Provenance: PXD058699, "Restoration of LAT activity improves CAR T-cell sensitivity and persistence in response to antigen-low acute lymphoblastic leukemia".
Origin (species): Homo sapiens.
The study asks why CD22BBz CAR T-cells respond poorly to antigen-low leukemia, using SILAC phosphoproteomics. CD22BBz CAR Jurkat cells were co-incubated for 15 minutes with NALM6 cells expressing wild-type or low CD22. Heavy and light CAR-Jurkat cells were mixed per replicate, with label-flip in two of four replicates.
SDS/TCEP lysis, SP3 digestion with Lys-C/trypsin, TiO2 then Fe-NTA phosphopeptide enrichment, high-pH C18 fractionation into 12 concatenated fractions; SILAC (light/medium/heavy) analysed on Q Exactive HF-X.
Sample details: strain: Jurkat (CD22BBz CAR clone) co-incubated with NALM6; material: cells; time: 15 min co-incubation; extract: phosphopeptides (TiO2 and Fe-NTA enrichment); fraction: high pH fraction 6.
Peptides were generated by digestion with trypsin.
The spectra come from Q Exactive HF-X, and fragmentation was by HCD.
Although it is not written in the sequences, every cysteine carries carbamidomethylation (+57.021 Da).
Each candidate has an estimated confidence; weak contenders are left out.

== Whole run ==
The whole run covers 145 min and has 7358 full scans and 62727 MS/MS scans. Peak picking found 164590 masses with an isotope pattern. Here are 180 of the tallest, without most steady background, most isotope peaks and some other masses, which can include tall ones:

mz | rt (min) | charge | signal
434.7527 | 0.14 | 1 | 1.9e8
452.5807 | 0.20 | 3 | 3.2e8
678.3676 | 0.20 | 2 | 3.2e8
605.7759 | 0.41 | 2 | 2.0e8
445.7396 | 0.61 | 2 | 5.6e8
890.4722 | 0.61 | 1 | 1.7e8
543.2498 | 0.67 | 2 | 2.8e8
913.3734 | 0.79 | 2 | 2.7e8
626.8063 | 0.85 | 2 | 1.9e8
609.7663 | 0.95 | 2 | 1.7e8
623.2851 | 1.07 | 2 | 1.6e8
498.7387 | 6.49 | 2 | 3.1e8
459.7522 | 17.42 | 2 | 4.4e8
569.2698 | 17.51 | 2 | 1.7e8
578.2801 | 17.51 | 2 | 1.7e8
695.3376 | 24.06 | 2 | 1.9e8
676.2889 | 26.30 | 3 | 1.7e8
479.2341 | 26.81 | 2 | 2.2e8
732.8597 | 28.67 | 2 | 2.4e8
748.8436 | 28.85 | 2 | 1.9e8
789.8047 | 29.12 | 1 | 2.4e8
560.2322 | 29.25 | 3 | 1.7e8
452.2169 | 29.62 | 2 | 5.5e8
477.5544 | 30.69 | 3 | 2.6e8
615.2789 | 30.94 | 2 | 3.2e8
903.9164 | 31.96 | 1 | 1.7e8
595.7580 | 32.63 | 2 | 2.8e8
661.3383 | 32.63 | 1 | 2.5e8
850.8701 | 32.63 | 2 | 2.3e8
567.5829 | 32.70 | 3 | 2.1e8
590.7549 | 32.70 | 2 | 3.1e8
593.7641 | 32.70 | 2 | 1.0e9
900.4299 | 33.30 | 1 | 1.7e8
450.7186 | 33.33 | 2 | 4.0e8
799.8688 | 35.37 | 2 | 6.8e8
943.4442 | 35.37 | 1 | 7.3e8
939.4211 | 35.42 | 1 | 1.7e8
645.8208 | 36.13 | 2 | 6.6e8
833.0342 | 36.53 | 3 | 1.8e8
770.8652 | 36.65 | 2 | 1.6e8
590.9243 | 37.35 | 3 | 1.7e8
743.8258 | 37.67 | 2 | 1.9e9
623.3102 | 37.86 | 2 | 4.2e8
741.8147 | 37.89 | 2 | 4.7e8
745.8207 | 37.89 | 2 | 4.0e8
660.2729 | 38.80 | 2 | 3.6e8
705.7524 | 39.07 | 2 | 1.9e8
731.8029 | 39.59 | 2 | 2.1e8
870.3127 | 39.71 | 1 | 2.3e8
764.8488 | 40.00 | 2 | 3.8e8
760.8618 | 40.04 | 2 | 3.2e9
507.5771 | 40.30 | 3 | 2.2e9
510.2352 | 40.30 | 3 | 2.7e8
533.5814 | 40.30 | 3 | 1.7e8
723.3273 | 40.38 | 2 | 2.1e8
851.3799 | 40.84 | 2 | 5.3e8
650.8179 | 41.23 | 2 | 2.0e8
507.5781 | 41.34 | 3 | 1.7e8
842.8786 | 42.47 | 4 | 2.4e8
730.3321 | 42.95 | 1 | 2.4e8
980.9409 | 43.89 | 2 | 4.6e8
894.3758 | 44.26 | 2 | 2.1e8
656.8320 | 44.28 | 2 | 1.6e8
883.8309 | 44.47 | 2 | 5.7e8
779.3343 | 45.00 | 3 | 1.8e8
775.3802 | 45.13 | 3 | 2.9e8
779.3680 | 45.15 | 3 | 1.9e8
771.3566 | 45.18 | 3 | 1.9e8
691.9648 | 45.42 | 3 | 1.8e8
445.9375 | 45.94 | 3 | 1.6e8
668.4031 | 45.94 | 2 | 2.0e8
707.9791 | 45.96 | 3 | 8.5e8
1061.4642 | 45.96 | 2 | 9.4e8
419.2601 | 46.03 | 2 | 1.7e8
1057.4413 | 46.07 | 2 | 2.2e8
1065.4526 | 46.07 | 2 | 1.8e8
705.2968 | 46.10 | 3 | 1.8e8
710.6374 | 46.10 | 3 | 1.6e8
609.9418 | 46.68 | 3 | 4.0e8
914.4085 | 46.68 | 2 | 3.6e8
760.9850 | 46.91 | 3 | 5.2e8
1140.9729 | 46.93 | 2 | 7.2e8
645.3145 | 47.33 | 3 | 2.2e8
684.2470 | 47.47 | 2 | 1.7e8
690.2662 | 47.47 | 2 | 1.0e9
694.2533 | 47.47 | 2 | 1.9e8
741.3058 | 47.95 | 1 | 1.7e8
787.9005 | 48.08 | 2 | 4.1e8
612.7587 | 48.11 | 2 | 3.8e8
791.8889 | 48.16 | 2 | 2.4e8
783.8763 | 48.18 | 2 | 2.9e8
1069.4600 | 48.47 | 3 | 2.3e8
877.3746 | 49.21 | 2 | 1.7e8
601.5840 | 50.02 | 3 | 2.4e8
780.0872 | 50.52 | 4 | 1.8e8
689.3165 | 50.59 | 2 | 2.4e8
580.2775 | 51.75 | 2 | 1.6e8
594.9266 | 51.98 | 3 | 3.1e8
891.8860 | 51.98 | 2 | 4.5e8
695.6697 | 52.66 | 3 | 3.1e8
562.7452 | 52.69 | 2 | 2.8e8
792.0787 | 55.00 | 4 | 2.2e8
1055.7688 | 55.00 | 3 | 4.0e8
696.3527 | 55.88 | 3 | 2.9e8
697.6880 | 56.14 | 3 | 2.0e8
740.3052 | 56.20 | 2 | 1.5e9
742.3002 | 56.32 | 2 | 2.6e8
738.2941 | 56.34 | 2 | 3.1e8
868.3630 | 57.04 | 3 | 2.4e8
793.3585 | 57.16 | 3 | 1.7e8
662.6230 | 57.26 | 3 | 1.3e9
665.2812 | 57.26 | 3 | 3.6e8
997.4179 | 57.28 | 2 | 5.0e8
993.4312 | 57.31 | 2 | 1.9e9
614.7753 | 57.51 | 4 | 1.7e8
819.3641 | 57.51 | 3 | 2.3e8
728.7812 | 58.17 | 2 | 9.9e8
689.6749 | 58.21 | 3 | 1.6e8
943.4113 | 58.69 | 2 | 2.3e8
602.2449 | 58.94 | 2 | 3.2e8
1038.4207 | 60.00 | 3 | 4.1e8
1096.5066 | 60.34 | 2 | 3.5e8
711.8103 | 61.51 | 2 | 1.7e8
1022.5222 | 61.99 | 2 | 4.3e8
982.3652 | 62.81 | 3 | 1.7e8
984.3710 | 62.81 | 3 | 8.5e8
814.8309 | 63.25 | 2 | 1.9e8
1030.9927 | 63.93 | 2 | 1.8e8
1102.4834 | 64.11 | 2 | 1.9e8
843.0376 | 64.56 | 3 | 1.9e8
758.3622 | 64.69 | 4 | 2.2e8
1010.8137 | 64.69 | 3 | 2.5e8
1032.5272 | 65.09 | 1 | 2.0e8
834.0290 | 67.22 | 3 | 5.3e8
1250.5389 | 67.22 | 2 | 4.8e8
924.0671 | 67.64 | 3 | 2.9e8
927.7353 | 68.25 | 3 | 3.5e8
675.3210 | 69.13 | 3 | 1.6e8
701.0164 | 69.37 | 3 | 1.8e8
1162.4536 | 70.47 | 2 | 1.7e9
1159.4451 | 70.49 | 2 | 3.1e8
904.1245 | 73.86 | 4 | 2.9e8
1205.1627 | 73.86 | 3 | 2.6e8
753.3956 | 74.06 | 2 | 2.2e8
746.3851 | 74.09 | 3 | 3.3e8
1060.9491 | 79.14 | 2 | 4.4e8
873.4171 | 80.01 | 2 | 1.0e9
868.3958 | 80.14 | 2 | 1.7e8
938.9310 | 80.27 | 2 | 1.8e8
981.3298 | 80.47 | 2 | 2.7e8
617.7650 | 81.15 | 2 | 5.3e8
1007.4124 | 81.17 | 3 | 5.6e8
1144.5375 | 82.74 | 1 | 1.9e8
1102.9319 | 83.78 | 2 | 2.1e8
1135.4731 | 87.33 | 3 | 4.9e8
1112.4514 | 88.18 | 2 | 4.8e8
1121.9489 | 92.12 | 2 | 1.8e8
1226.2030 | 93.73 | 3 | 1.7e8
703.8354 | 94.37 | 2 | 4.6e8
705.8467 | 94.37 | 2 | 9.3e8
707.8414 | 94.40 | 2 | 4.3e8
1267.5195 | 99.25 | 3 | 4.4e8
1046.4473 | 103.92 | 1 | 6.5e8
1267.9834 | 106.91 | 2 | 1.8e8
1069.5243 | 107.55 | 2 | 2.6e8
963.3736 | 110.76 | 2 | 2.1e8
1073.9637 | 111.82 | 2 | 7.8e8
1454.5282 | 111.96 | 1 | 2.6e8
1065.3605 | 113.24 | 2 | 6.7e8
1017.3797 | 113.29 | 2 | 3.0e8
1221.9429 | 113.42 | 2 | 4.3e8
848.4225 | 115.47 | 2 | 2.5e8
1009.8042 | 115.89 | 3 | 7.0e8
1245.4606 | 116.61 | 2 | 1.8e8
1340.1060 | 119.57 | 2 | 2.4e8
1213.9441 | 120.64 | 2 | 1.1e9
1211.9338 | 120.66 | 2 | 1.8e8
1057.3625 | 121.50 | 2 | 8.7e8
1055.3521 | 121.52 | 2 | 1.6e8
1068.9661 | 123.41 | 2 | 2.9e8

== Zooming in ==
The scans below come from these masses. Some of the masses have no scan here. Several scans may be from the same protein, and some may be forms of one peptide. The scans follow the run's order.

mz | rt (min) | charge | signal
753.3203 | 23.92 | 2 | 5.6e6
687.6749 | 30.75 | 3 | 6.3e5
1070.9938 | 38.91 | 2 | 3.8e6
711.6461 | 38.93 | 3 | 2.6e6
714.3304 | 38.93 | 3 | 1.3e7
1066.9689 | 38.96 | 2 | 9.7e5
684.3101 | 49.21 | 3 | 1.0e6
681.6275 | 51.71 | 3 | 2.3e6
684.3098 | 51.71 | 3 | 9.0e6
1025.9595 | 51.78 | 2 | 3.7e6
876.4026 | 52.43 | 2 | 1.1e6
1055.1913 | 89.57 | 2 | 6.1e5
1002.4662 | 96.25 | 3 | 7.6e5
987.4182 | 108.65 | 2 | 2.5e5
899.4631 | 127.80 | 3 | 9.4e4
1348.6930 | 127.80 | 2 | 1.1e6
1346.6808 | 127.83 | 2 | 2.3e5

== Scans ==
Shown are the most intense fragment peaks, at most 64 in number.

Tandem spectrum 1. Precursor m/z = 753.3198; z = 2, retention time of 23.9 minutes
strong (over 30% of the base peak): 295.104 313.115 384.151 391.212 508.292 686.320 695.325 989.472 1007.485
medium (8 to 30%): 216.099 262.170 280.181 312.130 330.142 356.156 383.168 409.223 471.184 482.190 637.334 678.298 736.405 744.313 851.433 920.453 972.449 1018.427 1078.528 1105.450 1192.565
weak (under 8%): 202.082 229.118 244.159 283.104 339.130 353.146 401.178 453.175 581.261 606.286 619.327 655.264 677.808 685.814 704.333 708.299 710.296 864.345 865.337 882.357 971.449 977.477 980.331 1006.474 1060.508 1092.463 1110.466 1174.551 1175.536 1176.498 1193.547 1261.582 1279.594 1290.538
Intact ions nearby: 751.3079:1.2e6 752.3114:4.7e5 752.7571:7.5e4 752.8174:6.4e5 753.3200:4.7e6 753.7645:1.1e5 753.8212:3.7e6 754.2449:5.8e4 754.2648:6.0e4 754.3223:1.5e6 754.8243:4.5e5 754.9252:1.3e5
Fragment assignments:
m/z 280.181: y2 +EK[+4.0251]
m/z 409.223: y3 +E
m/z 508.292: y4 +V
m/z 637.334: y5 +E
m/z 736.405: y6 +V
m/z 851.433: y7 +D
m/z 1018.427: y8 +S[+79.9663]
m/z 1105.450: y9 +S
m/z 1176.498: y10 +A
m/z 1290.538: y11 +N
m/z 216.099: b2 +QS
m/z 330.142: b3 +N
m/z 401.178: b4 +A
m/z 262.170: y2-H2O
m/z 391.212: y3-H2O
m/z 619.327: y5-H2O
m/z 920.453: y8-H3PO4
m/z 1007.485: y9-H3PO4
m/z 1078.528: y10-H3PO4
m/z 1192.565: y11-H3PO4
m/z 1279.594: y12-H3PO4
m/z 312.130: b3-H2O
m/z 313.115: b3-NH3
m/z 383.168: b4-H2O
m/z 384.151: b4-NH3
m/z 471.184: b5-NH3
m/z 980.331: b9-H2O
m/z 704.333: p-H3PO4++
m/z 744.313: p-H2O++
m/z 202.082: int(SN)
m/z 229.118: int(VE)
Proposed peptide: QSNASS[+79.9663]DVEVEEK[+4.0251], probability 0.99

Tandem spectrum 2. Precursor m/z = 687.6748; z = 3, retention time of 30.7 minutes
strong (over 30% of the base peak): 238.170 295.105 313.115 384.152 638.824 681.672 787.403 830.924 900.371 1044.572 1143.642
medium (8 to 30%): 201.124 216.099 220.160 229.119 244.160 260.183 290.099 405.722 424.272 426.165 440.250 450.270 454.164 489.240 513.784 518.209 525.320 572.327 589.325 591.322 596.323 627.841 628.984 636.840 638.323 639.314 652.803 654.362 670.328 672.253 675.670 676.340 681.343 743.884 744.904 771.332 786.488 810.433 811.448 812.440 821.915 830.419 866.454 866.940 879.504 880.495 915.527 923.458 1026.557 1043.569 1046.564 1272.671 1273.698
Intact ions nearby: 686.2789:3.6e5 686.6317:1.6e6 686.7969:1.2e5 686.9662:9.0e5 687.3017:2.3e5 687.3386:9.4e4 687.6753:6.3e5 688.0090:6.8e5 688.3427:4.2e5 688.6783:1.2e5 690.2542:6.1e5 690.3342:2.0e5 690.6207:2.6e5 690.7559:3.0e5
Fragment assignments:
m/z 238.170: y2 +SK[+4.0251]
m/z 424.272: y4 +SV
m/z 525.320: y5 +T
m/z 654.362: y6 +E
m/z 786.488: y7 +K[+4.0251]
m/z 915.527: y8 +E
m/z 1044.572: y9 +E
m/z 1143.642: y10 +V
m/z 572.327: y10++
m/z 1272.671: y11 +E
m/z 636.840: y11++
m/z 743.884: y13++ +DV
m/z 787.403: y14++ +S
m/z 830.924: y15++ +S
m/z 866.454: y16++ +A
m/z 923.458: y17++ +N
m/z 216.099: b2 +QS
m/z 220.160: y2-H2O
m/z 1026.557: y9-H2O
m/z 513.784: y9-H2O++
m/z 627.841: y11-H2O++
m/z 821.915: y15-H2O++
m/z 313.115: b3-NH3
m/z 384.152: b4-NH3
m/z 672.253: b7-H2O
m/z 771.332: b8-H2O
m/z 900.371: b9-H2O
m/z 681.672: p-H2O+++
m/z 201.124: int(VE-CO)
m/z 229.119: int(VE)
m/z 290.099: int(SSD)
Proposed peptide: QSNASSDVEVEEK[+4.0251]ETSVSK[+4.0251], probability 0.99

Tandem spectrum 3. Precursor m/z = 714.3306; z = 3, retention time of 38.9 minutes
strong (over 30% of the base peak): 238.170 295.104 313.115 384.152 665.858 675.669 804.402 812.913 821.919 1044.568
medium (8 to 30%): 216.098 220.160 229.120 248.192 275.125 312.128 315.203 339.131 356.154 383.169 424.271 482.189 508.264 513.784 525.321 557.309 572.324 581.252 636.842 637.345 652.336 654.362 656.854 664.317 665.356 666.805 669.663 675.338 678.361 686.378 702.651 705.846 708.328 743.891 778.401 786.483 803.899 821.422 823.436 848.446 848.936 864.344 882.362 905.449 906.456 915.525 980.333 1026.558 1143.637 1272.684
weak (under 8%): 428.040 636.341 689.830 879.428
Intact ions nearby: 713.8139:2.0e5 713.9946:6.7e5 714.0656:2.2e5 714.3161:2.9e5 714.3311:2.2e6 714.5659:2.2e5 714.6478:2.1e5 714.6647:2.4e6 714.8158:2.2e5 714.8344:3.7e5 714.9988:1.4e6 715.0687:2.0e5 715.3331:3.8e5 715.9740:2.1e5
Compared with scan 2, the neutral mass is about 79.97 Da heavier. The peaks in common include that scan's y7, y8, y9, y10, y10++, y11, y11++ and y13++.
Fragment assignments:
m/z 238.170: y2 +SK[+4.0251]
m/z 424.271: y4 +SV
m/z 525.321: y5 +T
m/z 654.362: y6 +E
m/z 786.483: y7 +K[+4.0251]
m/z 915.525: y8 +E
m/z 1044.568: y9 +E
m/z 1143.637: y10 +V
m/z 572.324: y10++
m/z 1272.684: y11 +E
m/z 636.842: y11++
m/z 686.378: y12++ +V
m/z 743.891: y13++ +D
m/z 216.098: b2 +QS
m/z 220.160: y2-H2O
m/z 1026.558: y9-H2O
m/z 513.784: y9-H2O++
m/z 778.401: y14-H3PO4++
m/z 821.919: y15-H3PO4++
m/z 312.128: b3-H2O
m/z 313.115: b3-NH3
m/z 383.169: b4-H2O
m/z 384.152: b4-NH3
m/z 980.333: b9-H2O
m/z 708.328: p-H2O+++
m/z 229.120: int(VE)
m/z 637.345: y11++ 13C
Proposed peptide: QSNASS[+79.9663]DVEVEEK[+4.0251]ETSVSK[+4.0251], probability 0.90 / QSNAS[+79.9663]SDVEVEEK[+4.0251]ETSVSK[+4.0251], probability 0.10

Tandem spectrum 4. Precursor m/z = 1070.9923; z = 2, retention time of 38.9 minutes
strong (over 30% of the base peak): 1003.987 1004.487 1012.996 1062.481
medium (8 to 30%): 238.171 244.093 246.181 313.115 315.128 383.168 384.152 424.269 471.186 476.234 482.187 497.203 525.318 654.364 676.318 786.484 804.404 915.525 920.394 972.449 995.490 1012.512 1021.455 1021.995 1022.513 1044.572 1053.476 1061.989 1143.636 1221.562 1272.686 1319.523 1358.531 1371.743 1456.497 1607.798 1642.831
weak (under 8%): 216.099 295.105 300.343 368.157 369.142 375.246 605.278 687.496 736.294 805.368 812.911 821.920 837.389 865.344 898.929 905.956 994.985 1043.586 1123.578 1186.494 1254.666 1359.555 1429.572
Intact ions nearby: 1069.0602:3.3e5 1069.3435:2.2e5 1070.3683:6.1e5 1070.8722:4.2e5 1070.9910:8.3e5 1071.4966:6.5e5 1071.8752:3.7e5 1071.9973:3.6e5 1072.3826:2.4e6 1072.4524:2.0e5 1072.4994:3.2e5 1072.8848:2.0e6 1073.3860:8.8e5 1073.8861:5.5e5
The same neutral mass as scan 3, at another charge and at about the same time. The peaks in common include scan 3's y4, y5, y6, y7, y8, y9, y10 and y11.
Fragment assignments:
m/z 238.171: y2 +SK[+4.0251]
m/z 424.269: y4 +SV
m/z 525.318: y5 +T
m/z 654.364: y6 +E
m/z 786.484: y7 +K[+4.0251]
m/z 915.525: y8 +E
m/z 1044.572: y9 +E
m/z 1143.636: y10 +V
m/z 1272.686: y11 +E
m/z 1371.743: y12 +V
m/z 216.099: b2 +QS
m/z 1254.666: y11-H2O
m/z 1642.831: y15-H3PO4
m/z 821.920: y15-H3PO4++
m/z 313.115: b3-NH3
m/z 383.168: b4-H2O
m/z 384.152: b4-NH3
m/z 471.186: b5-NH3
m/z 1021.995: p-H3PO4++
m/z 1061.989: p-H2O++
m/z 1062.481: p-NH3++
Proposed peptide: QSNASS[+79.9663]DVEVEEK[+4.0251]ETSVSK[+4.0251], probability 0.95 / QSNAS[+79.9663]SDVEVEEK[+4.0251]ETSVSK[+4.0251], probability 0.05

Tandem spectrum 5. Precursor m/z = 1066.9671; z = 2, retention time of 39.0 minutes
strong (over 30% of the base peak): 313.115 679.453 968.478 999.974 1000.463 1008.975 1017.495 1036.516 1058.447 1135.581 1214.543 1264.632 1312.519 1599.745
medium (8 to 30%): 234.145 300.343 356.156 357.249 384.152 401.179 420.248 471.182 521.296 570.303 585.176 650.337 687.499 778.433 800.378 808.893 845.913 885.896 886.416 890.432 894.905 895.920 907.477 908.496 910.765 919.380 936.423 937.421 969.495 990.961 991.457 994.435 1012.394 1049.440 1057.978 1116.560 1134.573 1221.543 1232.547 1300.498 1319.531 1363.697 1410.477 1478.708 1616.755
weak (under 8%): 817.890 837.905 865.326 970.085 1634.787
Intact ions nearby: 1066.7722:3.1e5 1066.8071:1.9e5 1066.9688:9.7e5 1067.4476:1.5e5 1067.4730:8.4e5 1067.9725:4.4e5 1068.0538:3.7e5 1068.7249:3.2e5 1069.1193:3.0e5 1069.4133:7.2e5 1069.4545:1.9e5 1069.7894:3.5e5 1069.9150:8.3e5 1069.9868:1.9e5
Compared with scan 3, this peptide measures about 8.05 Da lighter. Moved by the same mass: scan 3's y7 to 778.433, y8 to 907.477, y9 to 1036.516, y10 to 1135.581, y11 to 1264.632.
Fragment assignments:
m/z 234.145: y2 +SK
m/z 420.248: y4 +SV
m/z 521.296: y5 +T
m/z 650.337: y6 +E
m/z 778.433: y7 +K
m/z 907.477: y8 +E
m/z 1036.516: y9 +E
m/z 1135.581: y10 +V
m/z 1264.632: y11 +E
m/z 1363.697: y12 +V
m/z 1478.708: y13 +D
m/z 401.179: b4
m/z 1634.787: y15-H3PO4
m/z 817.890: y15-H3PO4++
m/z 994.435: y18-NH3++
m/z 313.115: b3-NH3
m/z 384.152: b4-NH3
m/z 471.182: b5-NH3
m/z 1058.447: p-NH3++
Proposed peptide: QSNASS[+79.9663]DVEVEEKETSVSK, probability 0.90 / QSNAS[+79.9663]SDVEVEEKETSVSK, probability 0.05

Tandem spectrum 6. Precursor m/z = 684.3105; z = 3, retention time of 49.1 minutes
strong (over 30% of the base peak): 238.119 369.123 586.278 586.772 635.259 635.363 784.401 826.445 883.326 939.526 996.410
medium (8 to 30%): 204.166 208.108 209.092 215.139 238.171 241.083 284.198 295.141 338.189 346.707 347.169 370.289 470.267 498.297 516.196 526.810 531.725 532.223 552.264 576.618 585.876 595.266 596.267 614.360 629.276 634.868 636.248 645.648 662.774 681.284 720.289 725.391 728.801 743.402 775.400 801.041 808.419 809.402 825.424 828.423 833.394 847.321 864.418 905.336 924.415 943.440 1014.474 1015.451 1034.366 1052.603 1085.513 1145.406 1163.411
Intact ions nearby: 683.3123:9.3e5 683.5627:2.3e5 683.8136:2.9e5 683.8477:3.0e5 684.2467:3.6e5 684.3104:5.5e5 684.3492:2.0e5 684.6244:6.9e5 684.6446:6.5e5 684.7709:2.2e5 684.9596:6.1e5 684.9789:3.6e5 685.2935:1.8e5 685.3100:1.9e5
Fragment assignments:
m/z 238.171: y2 +SK[+4.0251]
m/z 370.289: y3 +K[+4.0251]
m/z 614.360: y5 +ED
m/z 743.402: y6 +E
m/z 924.415: y7 +T[+79.9663]
m/z 833.394: y14++
m/z 725.391: y6-H2O
m/z 826.445: y7-H3PO4
m/z 939.526: y8-H3PO4
m/z 470.267: y8-H3PO4++
m/z 1052.603: y9-H3PO4
m/z 526.810: y9-H3PO4++
m/z 784.401: y14-H3PO4++
m/z 864.418: y15-H3PO4++
m/z 208.108: b2-H2O
m/z 209.092: b2-NH3
m/z 369.123: b3-NH3
m/z 883.326: b8-H2O
m/z 996.410: b9-H2O
m/z 516.196: int(PSESD)
m/z 629.276: int(PSESDI)
Proposed peptide: QPCPSESDIIT[+79.9663]EEDK[+4.0251]SK[+4.0251], probability 0.99

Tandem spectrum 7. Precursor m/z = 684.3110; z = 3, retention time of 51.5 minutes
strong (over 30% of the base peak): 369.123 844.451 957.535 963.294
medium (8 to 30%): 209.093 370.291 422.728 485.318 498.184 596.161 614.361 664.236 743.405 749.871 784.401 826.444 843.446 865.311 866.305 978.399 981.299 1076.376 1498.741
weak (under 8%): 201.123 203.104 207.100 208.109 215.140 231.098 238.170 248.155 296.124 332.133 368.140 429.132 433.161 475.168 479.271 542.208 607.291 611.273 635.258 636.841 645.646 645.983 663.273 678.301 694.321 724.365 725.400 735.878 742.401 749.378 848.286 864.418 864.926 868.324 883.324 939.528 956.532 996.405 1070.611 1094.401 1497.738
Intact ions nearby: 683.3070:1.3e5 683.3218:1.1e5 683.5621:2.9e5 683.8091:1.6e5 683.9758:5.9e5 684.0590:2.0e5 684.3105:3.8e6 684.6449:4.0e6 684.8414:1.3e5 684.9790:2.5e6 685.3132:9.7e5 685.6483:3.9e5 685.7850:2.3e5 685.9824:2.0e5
The same precursor as scan 6, but 2 min later. A modification may sit on another residue here, which would move the fragments between the two sites. Shared peaks include that scan's y2, y3, y5 and y6.
Fragment assignments:
m/z 238.170: y2 +SK[+4.0251]
m/z 370.291: y3 +K[+4.0251]
m/z 485.318: y4 +D
m/z 614.361: y5 +E
m/z 743.405: y6 +E
m/z 844.451: y7 +T
m/z 422.728: y7++
m/z 957.535: y8 +I
m/z 479.271: y8++
m/z 1070.611: y9 +I
m/z 636.841: y11++ +SD
m/z 981.299: b8
m/z 1094.401: b9 +I
m/z 725.400: y6-H2O
m/z 826.444: y7-H2O
m/z 939.528: y8-H2O
m/z 735.878: y13-H3PO4++
m/z 784.401: y14-H3PO4++
m/z 864.418: y15-H3PO4++
m/z 208.109: b2-H2O
m/z 209.093: b2-NH3
m/z 368.140: b3-H2O
m/z 369.123: b3-NH3
m/z 883.324: b8-H3PO4
m/z 963.294: b8-H2O
m/z 996.405: b9-H3PO4
m/z 1076.376: b9-H2O
m/z 678.301: p-H2O+++
m/z 203.104: int(TE-CO)
m/z 215.140: int(IT)
m/z 231.098: int(TE)
m/z 248.155: int(DK[+4.0251])
m/z 475.168: int(TEED)
m/z 596.161: int(PS[+79.9663]ESD)
m/z 864.926: y15-H3PO4++ 13C
Proposed peptide: QPCPS[+79.9663]ESDIITEEDK[+4.0251]SK[+4.0251], probability 0.90 / QPCPSES[+79.9663]DIITEEDK[+4.0251]SK[+4.0251], probability 0.05

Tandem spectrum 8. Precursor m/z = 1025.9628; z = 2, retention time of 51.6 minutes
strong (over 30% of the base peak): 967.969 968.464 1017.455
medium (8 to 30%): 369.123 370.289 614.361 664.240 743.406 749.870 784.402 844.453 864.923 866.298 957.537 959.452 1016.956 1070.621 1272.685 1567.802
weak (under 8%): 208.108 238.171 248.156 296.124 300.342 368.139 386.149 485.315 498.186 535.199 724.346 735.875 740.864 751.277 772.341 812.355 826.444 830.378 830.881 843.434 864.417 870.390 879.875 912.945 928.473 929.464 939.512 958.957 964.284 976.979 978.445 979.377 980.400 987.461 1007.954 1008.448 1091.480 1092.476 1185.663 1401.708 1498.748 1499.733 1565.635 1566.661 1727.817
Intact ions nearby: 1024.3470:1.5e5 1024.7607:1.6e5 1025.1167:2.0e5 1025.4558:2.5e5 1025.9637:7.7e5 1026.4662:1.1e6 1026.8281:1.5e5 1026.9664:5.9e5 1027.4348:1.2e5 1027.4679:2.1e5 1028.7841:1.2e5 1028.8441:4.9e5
The same neutral mass as scan 7, at another charge and at about the same time. Recurring here: scan 7's y2, y3, y4, y5, y6, y7, y8 and y9.
Fragment assignments:
m/z 238.171: y2 +SK[+4.0251]
m/z 370.289: y3 +K[+4.0251]
m/z 485.315: y4 +D
m/z 614.361: y5 +E
m/z 743.406: y6 +E
m/z 844.453: y7 +T
m/z 957.537: y8 +I
m/z 1070.621: y9 +I
m/z 1185.663: y10 +D
m/z 1272.685: y11 +S
m/z 1401.708: y12 +E
m/z 386.149: b3 +QPC
m/z 826.444: y7-H2O
m/z 939.512: y8-H2O
m/z 735.875: y13-H3PO4++
m/z 1567.802: y14-H3PO4
m/z 784.402: y14-H3PO4++
m/z 1727.817: y15-H3PO4
m/z 864.417: y15-H3PO4++
m/z 912.945: y16-H3PO4++
m/z 208.108: b2-H2O
m/z 368.139: b3-H2O
m/z 369.123: b3-NH3
m/z 964.284: b8-NH3
m/z 976.979: p-H3PO4++
m/z 1016.956: p-H2O++
m/z 1017.455: p-NH3++
m/z 248.156: int(DK[+4.0251])
m/z 864.923: y15-H3PO4++ 13C
Proposed peptide: QPCPS[+79.9663]ESDIITEEDK[+4.0251]SK[+4.0251], probability 0.99

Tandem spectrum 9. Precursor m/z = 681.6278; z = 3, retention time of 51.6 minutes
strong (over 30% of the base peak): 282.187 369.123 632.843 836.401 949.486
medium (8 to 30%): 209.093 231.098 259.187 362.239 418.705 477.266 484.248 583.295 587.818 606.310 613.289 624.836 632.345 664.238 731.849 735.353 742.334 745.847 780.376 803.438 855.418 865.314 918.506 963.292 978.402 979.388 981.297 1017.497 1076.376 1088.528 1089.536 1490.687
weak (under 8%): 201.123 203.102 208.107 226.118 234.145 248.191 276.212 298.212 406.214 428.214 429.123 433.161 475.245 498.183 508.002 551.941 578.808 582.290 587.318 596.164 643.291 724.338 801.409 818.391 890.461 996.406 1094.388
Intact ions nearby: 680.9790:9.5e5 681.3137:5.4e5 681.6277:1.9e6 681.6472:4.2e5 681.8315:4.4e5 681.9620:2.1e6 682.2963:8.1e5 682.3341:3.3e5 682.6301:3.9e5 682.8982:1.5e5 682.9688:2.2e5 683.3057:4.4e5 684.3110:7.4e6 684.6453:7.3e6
Against scan 6, this peptide measures about 8.05 Da lighter. Moved by the same mass: that scan's y3 to 362.239, y5 to 606.310, y6 to 735.353.
Fragment assignments:
m/z 234.145: y2 +SK
m/z 362.239: y3 +K
m/z 477.266: y4 +D
m/z 606.310: y5 +E
m/z 735.353: y6 +E
m/z 836.401: y7 +T
m/z 418.705: y7++
m/z 949.486: y8 +I
m/z 475.245: y8++
m/z 226.118: b2 +QP
m/z 981.297: b8
m/z 1094.388: b9 +I
m/z 818.391: y7-H2O
m/z 731.849: y13-H3PO4++
m/z 780.376: y14-H3PO4++
m/z 208.107: b2-H2O
m/z 209.093: b2-NH3
m/z 369.123: b3-NH3
m/z 963.292: b8-H2O
m/z 996.406: b9-H3PO4
m/z 1076.376: b9-H2O
m/z 203.102: int(TE-CO)
m/z 231.098: int(TE)
m/z 596.164: int(PS[+79.9663]ESD)
Proposed peptide: QPCPS[+79.9663]ESDIITEEDKSK, probability 0.65 / QPCPSES[+79.9663]DIITEEDKSK, probability 0.35

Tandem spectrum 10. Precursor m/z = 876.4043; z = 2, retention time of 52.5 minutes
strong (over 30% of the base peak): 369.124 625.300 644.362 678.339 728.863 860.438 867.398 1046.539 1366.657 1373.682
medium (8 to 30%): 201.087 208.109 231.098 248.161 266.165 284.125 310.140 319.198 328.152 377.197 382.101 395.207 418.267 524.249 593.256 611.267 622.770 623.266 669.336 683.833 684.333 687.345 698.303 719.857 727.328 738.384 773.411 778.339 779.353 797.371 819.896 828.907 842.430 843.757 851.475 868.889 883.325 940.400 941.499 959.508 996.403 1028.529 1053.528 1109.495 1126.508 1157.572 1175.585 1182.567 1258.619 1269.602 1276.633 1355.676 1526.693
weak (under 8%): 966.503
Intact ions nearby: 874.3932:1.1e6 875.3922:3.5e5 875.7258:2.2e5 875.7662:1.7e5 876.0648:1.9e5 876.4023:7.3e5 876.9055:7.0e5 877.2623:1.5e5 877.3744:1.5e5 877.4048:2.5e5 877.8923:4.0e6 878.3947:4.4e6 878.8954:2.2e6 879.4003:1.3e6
Fragment assignments:
m/z 266.165: y2 +DK[+4.0251]
m/z 395.207: y3 +E
m/z 524.249: y4 +E
m/z 625.300: y5 +T
m/z 738.384: y6 +I
m/z 851.475: y7 +I
m/z 966.503: y8 +D
m/z 1053.528: y9 +S
m/z 1182.567: y10 +E
m/z 1269.602: y11 +S
m/z 1366.657: y12 +P
m/z 683.833: y12++
m/z 1526.693: y13 +C
m/z 377.197: y3-H2O
m/z 208.109: b2-H2O
m/z 369.124: b3-NH3
m/z 883.325: b8-H2O
m/z 996.403: b9-H2O
m/z 1109.495: b10-H2O
m/z 867.398: p-H2O++
m/z 684.333: y12++ 13C
Proposed peptide: QPCPSESDIITEEDK[+4.0251], probability 0.99

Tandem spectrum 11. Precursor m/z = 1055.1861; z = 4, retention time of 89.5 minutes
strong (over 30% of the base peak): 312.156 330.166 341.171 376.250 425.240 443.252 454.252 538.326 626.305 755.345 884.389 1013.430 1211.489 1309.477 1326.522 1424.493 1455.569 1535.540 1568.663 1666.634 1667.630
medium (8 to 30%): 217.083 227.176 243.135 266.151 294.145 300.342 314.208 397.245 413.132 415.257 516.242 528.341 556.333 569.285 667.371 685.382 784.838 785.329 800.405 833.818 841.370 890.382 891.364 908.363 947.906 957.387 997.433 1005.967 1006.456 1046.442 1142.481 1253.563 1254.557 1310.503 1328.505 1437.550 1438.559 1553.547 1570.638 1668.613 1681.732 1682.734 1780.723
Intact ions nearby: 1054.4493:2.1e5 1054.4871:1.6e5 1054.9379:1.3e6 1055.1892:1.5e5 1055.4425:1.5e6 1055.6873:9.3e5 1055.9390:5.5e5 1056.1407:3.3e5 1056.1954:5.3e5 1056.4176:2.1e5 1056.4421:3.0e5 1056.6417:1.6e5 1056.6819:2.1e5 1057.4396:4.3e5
Fragment assignments: none made
Proposed peptide: not identified

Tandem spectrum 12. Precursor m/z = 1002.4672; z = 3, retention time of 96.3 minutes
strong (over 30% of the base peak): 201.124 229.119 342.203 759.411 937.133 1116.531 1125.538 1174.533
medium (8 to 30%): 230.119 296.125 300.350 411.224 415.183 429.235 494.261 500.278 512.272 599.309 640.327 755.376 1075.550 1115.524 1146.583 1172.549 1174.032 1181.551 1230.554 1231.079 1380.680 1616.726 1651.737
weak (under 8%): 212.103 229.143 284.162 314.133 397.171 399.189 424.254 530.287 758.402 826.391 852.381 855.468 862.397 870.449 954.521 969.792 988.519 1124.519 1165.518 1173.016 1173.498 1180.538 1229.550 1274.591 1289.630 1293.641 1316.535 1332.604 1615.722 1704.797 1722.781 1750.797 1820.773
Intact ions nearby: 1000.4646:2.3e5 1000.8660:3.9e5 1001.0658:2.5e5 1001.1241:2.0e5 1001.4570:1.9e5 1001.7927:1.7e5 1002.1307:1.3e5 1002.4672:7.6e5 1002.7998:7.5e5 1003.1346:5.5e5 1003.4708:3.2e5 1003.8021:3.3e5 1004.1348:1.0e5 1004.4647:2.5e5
Fragment assignments:
m/z 424.254: y3 +SWK[+4.0251]
m/z 759.411: y6 +PTH
m/z 988.519: y8 +TQ
m/z 1075.550: y9 +S
m/z 1146.583: y10 +A
m/z 1293.641: y11 +F
m/z 1380.680: y12 +S
m/z 1820.773: y16
m/z 1174.533: y21++
m/z 1332.604: y24++ +STQ
m/z 229.119: b2 +DL
m/z 342.203: b3 +L
m/z 429.235: b4 +S
m/z 530.287: b5 +T
m/z 870.449: y7-NH3
m/z 1651.737: y15-H3PO4
m/z 826.391: y15-H3PO4++
m/z 1722.781: y16-H3PO4
m/z 1125.538: y21-H3PO4++
m/z 1165.518: y21-H2O++
m/z 1229.550: y22-H2O++
m/z 411.224: b4-H2O
m/z 512.272: b5-H2O
m/z 640.327: b6-H2O
m/z 201.124: a2
m/z 969.792: p-H3PO4+++
m/z 296.125: int(PSE-H2O)
m/z 314.133: int(PSE)
m/z 415.183: int(PSET)
m/z 599.309: int(PSETLA)
Proposed peptide: DLLSTQPSETLAS[+79.9663]SDSFASTQPTHSWK[+4.0251], probability 0.55 / DLLSTQPSETLASS[+79.9663]DSFASTQPTHSWK[+4.0251], probability 0.40

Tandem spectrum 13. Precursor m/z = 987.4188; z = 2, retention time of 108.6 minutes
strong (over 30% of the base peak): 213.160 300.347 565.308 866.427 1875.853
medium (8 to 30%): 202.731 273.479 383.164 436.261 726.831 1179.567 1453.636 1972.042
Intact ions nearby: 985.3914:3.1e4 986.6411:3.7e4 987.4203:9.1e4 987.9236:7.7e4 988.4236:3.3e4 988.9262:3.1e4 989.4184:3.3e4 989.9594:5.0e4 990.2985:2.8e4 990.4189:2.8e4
Fragment assignments:
m/z 436.261: y4
m/z 565.308: y5 +E
m/z 866.427: y8 +SDV
m/z 213.160: b2 +VL
Proposed peptide: VLLGFS[+79.9663]S[+79.9663]DESDVEASPR[+6.0201], probability 0.85 / another sequence or form, probability 0.15

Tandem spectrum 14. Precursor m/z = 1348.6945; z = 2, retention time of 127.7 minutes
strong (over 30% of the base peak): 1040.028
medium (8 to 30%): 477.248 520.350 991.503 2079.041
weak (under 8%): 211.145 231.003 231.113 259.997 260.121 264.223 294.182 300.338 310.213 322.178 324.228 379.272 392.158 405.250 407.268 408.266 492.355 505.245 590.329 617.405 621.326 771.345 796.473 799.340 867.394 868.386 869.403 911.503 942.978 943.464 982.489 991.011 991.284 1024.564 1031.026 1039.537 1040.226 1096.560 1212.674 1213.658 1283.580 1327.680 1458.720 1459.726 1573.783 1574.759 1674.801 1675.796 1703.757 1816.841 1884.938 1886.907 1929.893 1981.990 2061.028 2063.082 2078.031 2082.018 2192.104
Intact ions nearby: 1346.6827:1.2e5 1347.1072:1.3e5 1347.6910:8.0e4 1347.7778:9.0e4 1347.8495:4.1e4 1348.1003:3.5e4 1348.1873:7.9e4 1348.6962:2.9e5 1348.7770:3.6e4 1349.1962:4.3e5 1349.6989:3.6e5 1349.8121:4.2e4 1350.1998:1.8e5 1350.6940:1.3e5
Fragment assignments:
m/z 264.223: y2 +LK[+4.0251]
m/z 796.473: y8
m/z 911.503: y9 +D
m/z 1024.564: y10 +L
m/z 1212.674: y12 +ST
m/z 1327.680: y13 +D
m/z 1458.720: y14 +M
m/z 1573.783: y15 +D
m/z 1674.801: y16 +T
m/z 1884.938: y18 +PL
m/z 942.978: y18++
m/z 1981.990: y19 +P
m/z 991.503: y19++
m/z 2079.041: y20 +P
m/z 1040.028: y20++
m/z 2192.104: y21 +L
m/z 1096.560: y21++
m/z 392.158: b3 +LT[+79.9663]P
m/z 505.245: b4 +L
m/z 982.489: y19-H2O++
m/z 2061.028: y20-H2O
m/z 1031.026: y20-H2O++
m/z 294.182: b3-H3PO4
m/z 407.268: b4-H3PO4
m/z 520.350: b5-H3PO4
m/z 617.405: b6-H3PO4
m/z 2078.031: b20-H3PO4
m/z 477.248: a4
m/z 211.145: int(PL)
m/z 324.228: int(PLL)
m/z 405.250: int(LPPP)
m/z 621.326: int(PPPLTD)
m/z 1459.726: y14 13C
m/z 1675.796: y16 13C
Proposed peptide: LT[+79.9663]PLLPPPLTDMDSTLDSSTGSLLK[+4.0251], probability 0.99

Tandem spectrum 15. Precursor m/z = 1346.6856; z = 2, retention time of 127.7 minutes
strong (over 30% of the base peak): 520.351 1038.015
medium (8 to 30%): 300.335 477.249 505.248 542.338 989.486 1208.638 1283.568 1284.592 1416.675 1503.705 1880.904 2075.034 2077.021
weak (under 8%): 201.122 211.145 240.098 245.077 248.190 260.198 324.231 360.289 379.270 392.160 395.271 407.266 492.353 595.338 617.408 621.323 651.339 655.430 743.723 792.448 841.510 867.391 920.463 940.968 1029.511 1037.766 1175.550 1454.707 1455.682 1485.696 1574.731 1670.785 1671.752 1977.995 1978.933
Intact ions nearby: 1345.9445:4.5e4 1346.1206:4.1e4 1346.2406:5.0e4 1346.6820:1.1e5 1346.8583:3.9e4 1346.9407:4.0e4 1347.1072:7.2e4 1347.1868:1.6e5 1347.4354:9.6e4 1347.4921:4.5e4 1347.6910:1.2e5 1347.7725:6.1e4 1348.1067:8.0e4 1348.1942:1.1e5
Compared with scan 14, the neutral mass is about 4.02 Da lighter. The peaks in common include scan 14's b3 and b4. Moved by the same mass: that scan's y2 to 260.198, y8 to 792.448, y12 to 1208.638, y14 to 1454.707, y16 to 1670.785.
Fragment assignments:
m/z 260.198: y2 +LK
m/z 792.448: y8
m/z 1208.638: y12
m/z 1454.707: y14 +MD
m/z 1670.785: y16 +TD
m/z 1880.904: y18 +PL
m/z 940.968: y18++
m/z 1977.995: y19 +P
m/z 989.486: y19++
m/z 2075.034: y20 +P
m/z 1038.015: y20++
m/z 392.160: b3 +LT[+79.9663]P
m/z 505.248: b4 +L
m/z 1029.511: y20-NH3++
m/z 407.266: b4-H3PO4
m/z 520.351: b5-H3PO4
m/z 617.408: b6-H3PO4
m/z 477.249: a4
m/z 201.122: int(SL)
m/z 211.145: int(PL)
m/z 324.231: int(PLL)
m/z 621.323: int(PPPLTD)
Proposed peptide: LT[+79.9663]PLLPPPLTDMDSTLDSSTGSLLK, probability 0.90

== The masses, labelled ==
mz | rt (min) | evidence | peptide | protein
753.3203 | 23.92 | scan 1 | QSNASS[+79.9663]DVEVEEK[+4.0251] | PSIP1
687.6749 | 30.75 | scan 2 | QSNASSDVEVEEK[+4.0251]ETSVSK[+4.0251] | PSIP1
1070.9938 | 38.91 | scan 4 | QSNASS[+79.9663]DVEVEEK[+4.0251]ETSVSK[+4.0251] (site uncertain) | PSIP1
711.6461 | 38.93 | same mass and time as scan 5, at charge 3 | QSNASS[+79.9663]DVEVEEKETSVSK (site uncertain) | PSIP1
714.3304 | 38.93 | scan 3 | QSNASS[+79.9663]DVEVEEK[+4.0251]ETSVSK[+4.0251] (site uncertain) | PSIP1
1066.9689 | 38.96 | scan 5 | QSNASS[+79.9663]DVEVEEKETSVSK (site uncertain) | PSIP1
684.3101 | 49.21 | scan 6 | QPCPSESDIIT[+79.9663]EEDK[+4.0251]SK[+4.0251] | PSIP1
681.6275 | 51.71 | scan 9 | QPCPS[+79.9663]ESDIITEEDKSK (site uncertain) | PSIP1
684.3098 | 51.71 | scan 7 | QPCPS[+79.9663]ESDIITEEDK[+4.0251]SK[+4.0251] (site uncertain) | PSIP1
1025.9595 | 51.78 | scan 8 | QPCPS[+79.9663]ESDIITEEDK[+4.0251]SK[+4.0251] | PSIP1
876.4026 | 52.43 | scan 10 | QPCPSESDIITEEDK[+4.0251] | PSIP1
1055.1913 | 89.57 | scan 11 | unknown | -
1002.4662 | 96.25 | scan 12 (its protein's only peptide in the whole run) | DLLSTQPSETLAS[+79.9663]SDSFASTQPTHSWK[+4.0251] (site uncertain) | SMNDC1 (rests on one peptide)
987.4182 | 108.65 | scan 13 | VLLGFS[+79.9663]S[+79.9663]DESDVEASPR[+6.0201] | LEMD3
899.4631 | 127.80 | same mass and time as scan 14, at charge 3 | LT[+79.9663]PLLPPPLTDMDSTLDSSTGSLLK[+4.0251] | LEMD3
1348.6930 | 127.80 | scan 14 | LT[+79.9663]PLLPPPLTDMDSTLDSSTGSLLK[+4.0251] | LEMD3
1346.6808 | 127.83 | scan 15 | LT[+79.9663]PLLPPPLTDMDSTLDSSTGSLLK | LEMD3

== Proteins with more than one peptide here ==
- Scans 1, 2, 3, 4, 5, 6, 7, 8, 9 and 10: 4 peptides of PC4 and SFRS1-interacting protein (PSIP1, O75475). These scans cover residues 101-119 and 202-218 of its 530 residues.
- Scans 13, 14 and 15: 2 peptides of Inner nuclear membrane protein Man1 (LEMD3, Q9Y2U8). These scans cover residues 135-151 and 364-388 of its 911 residues.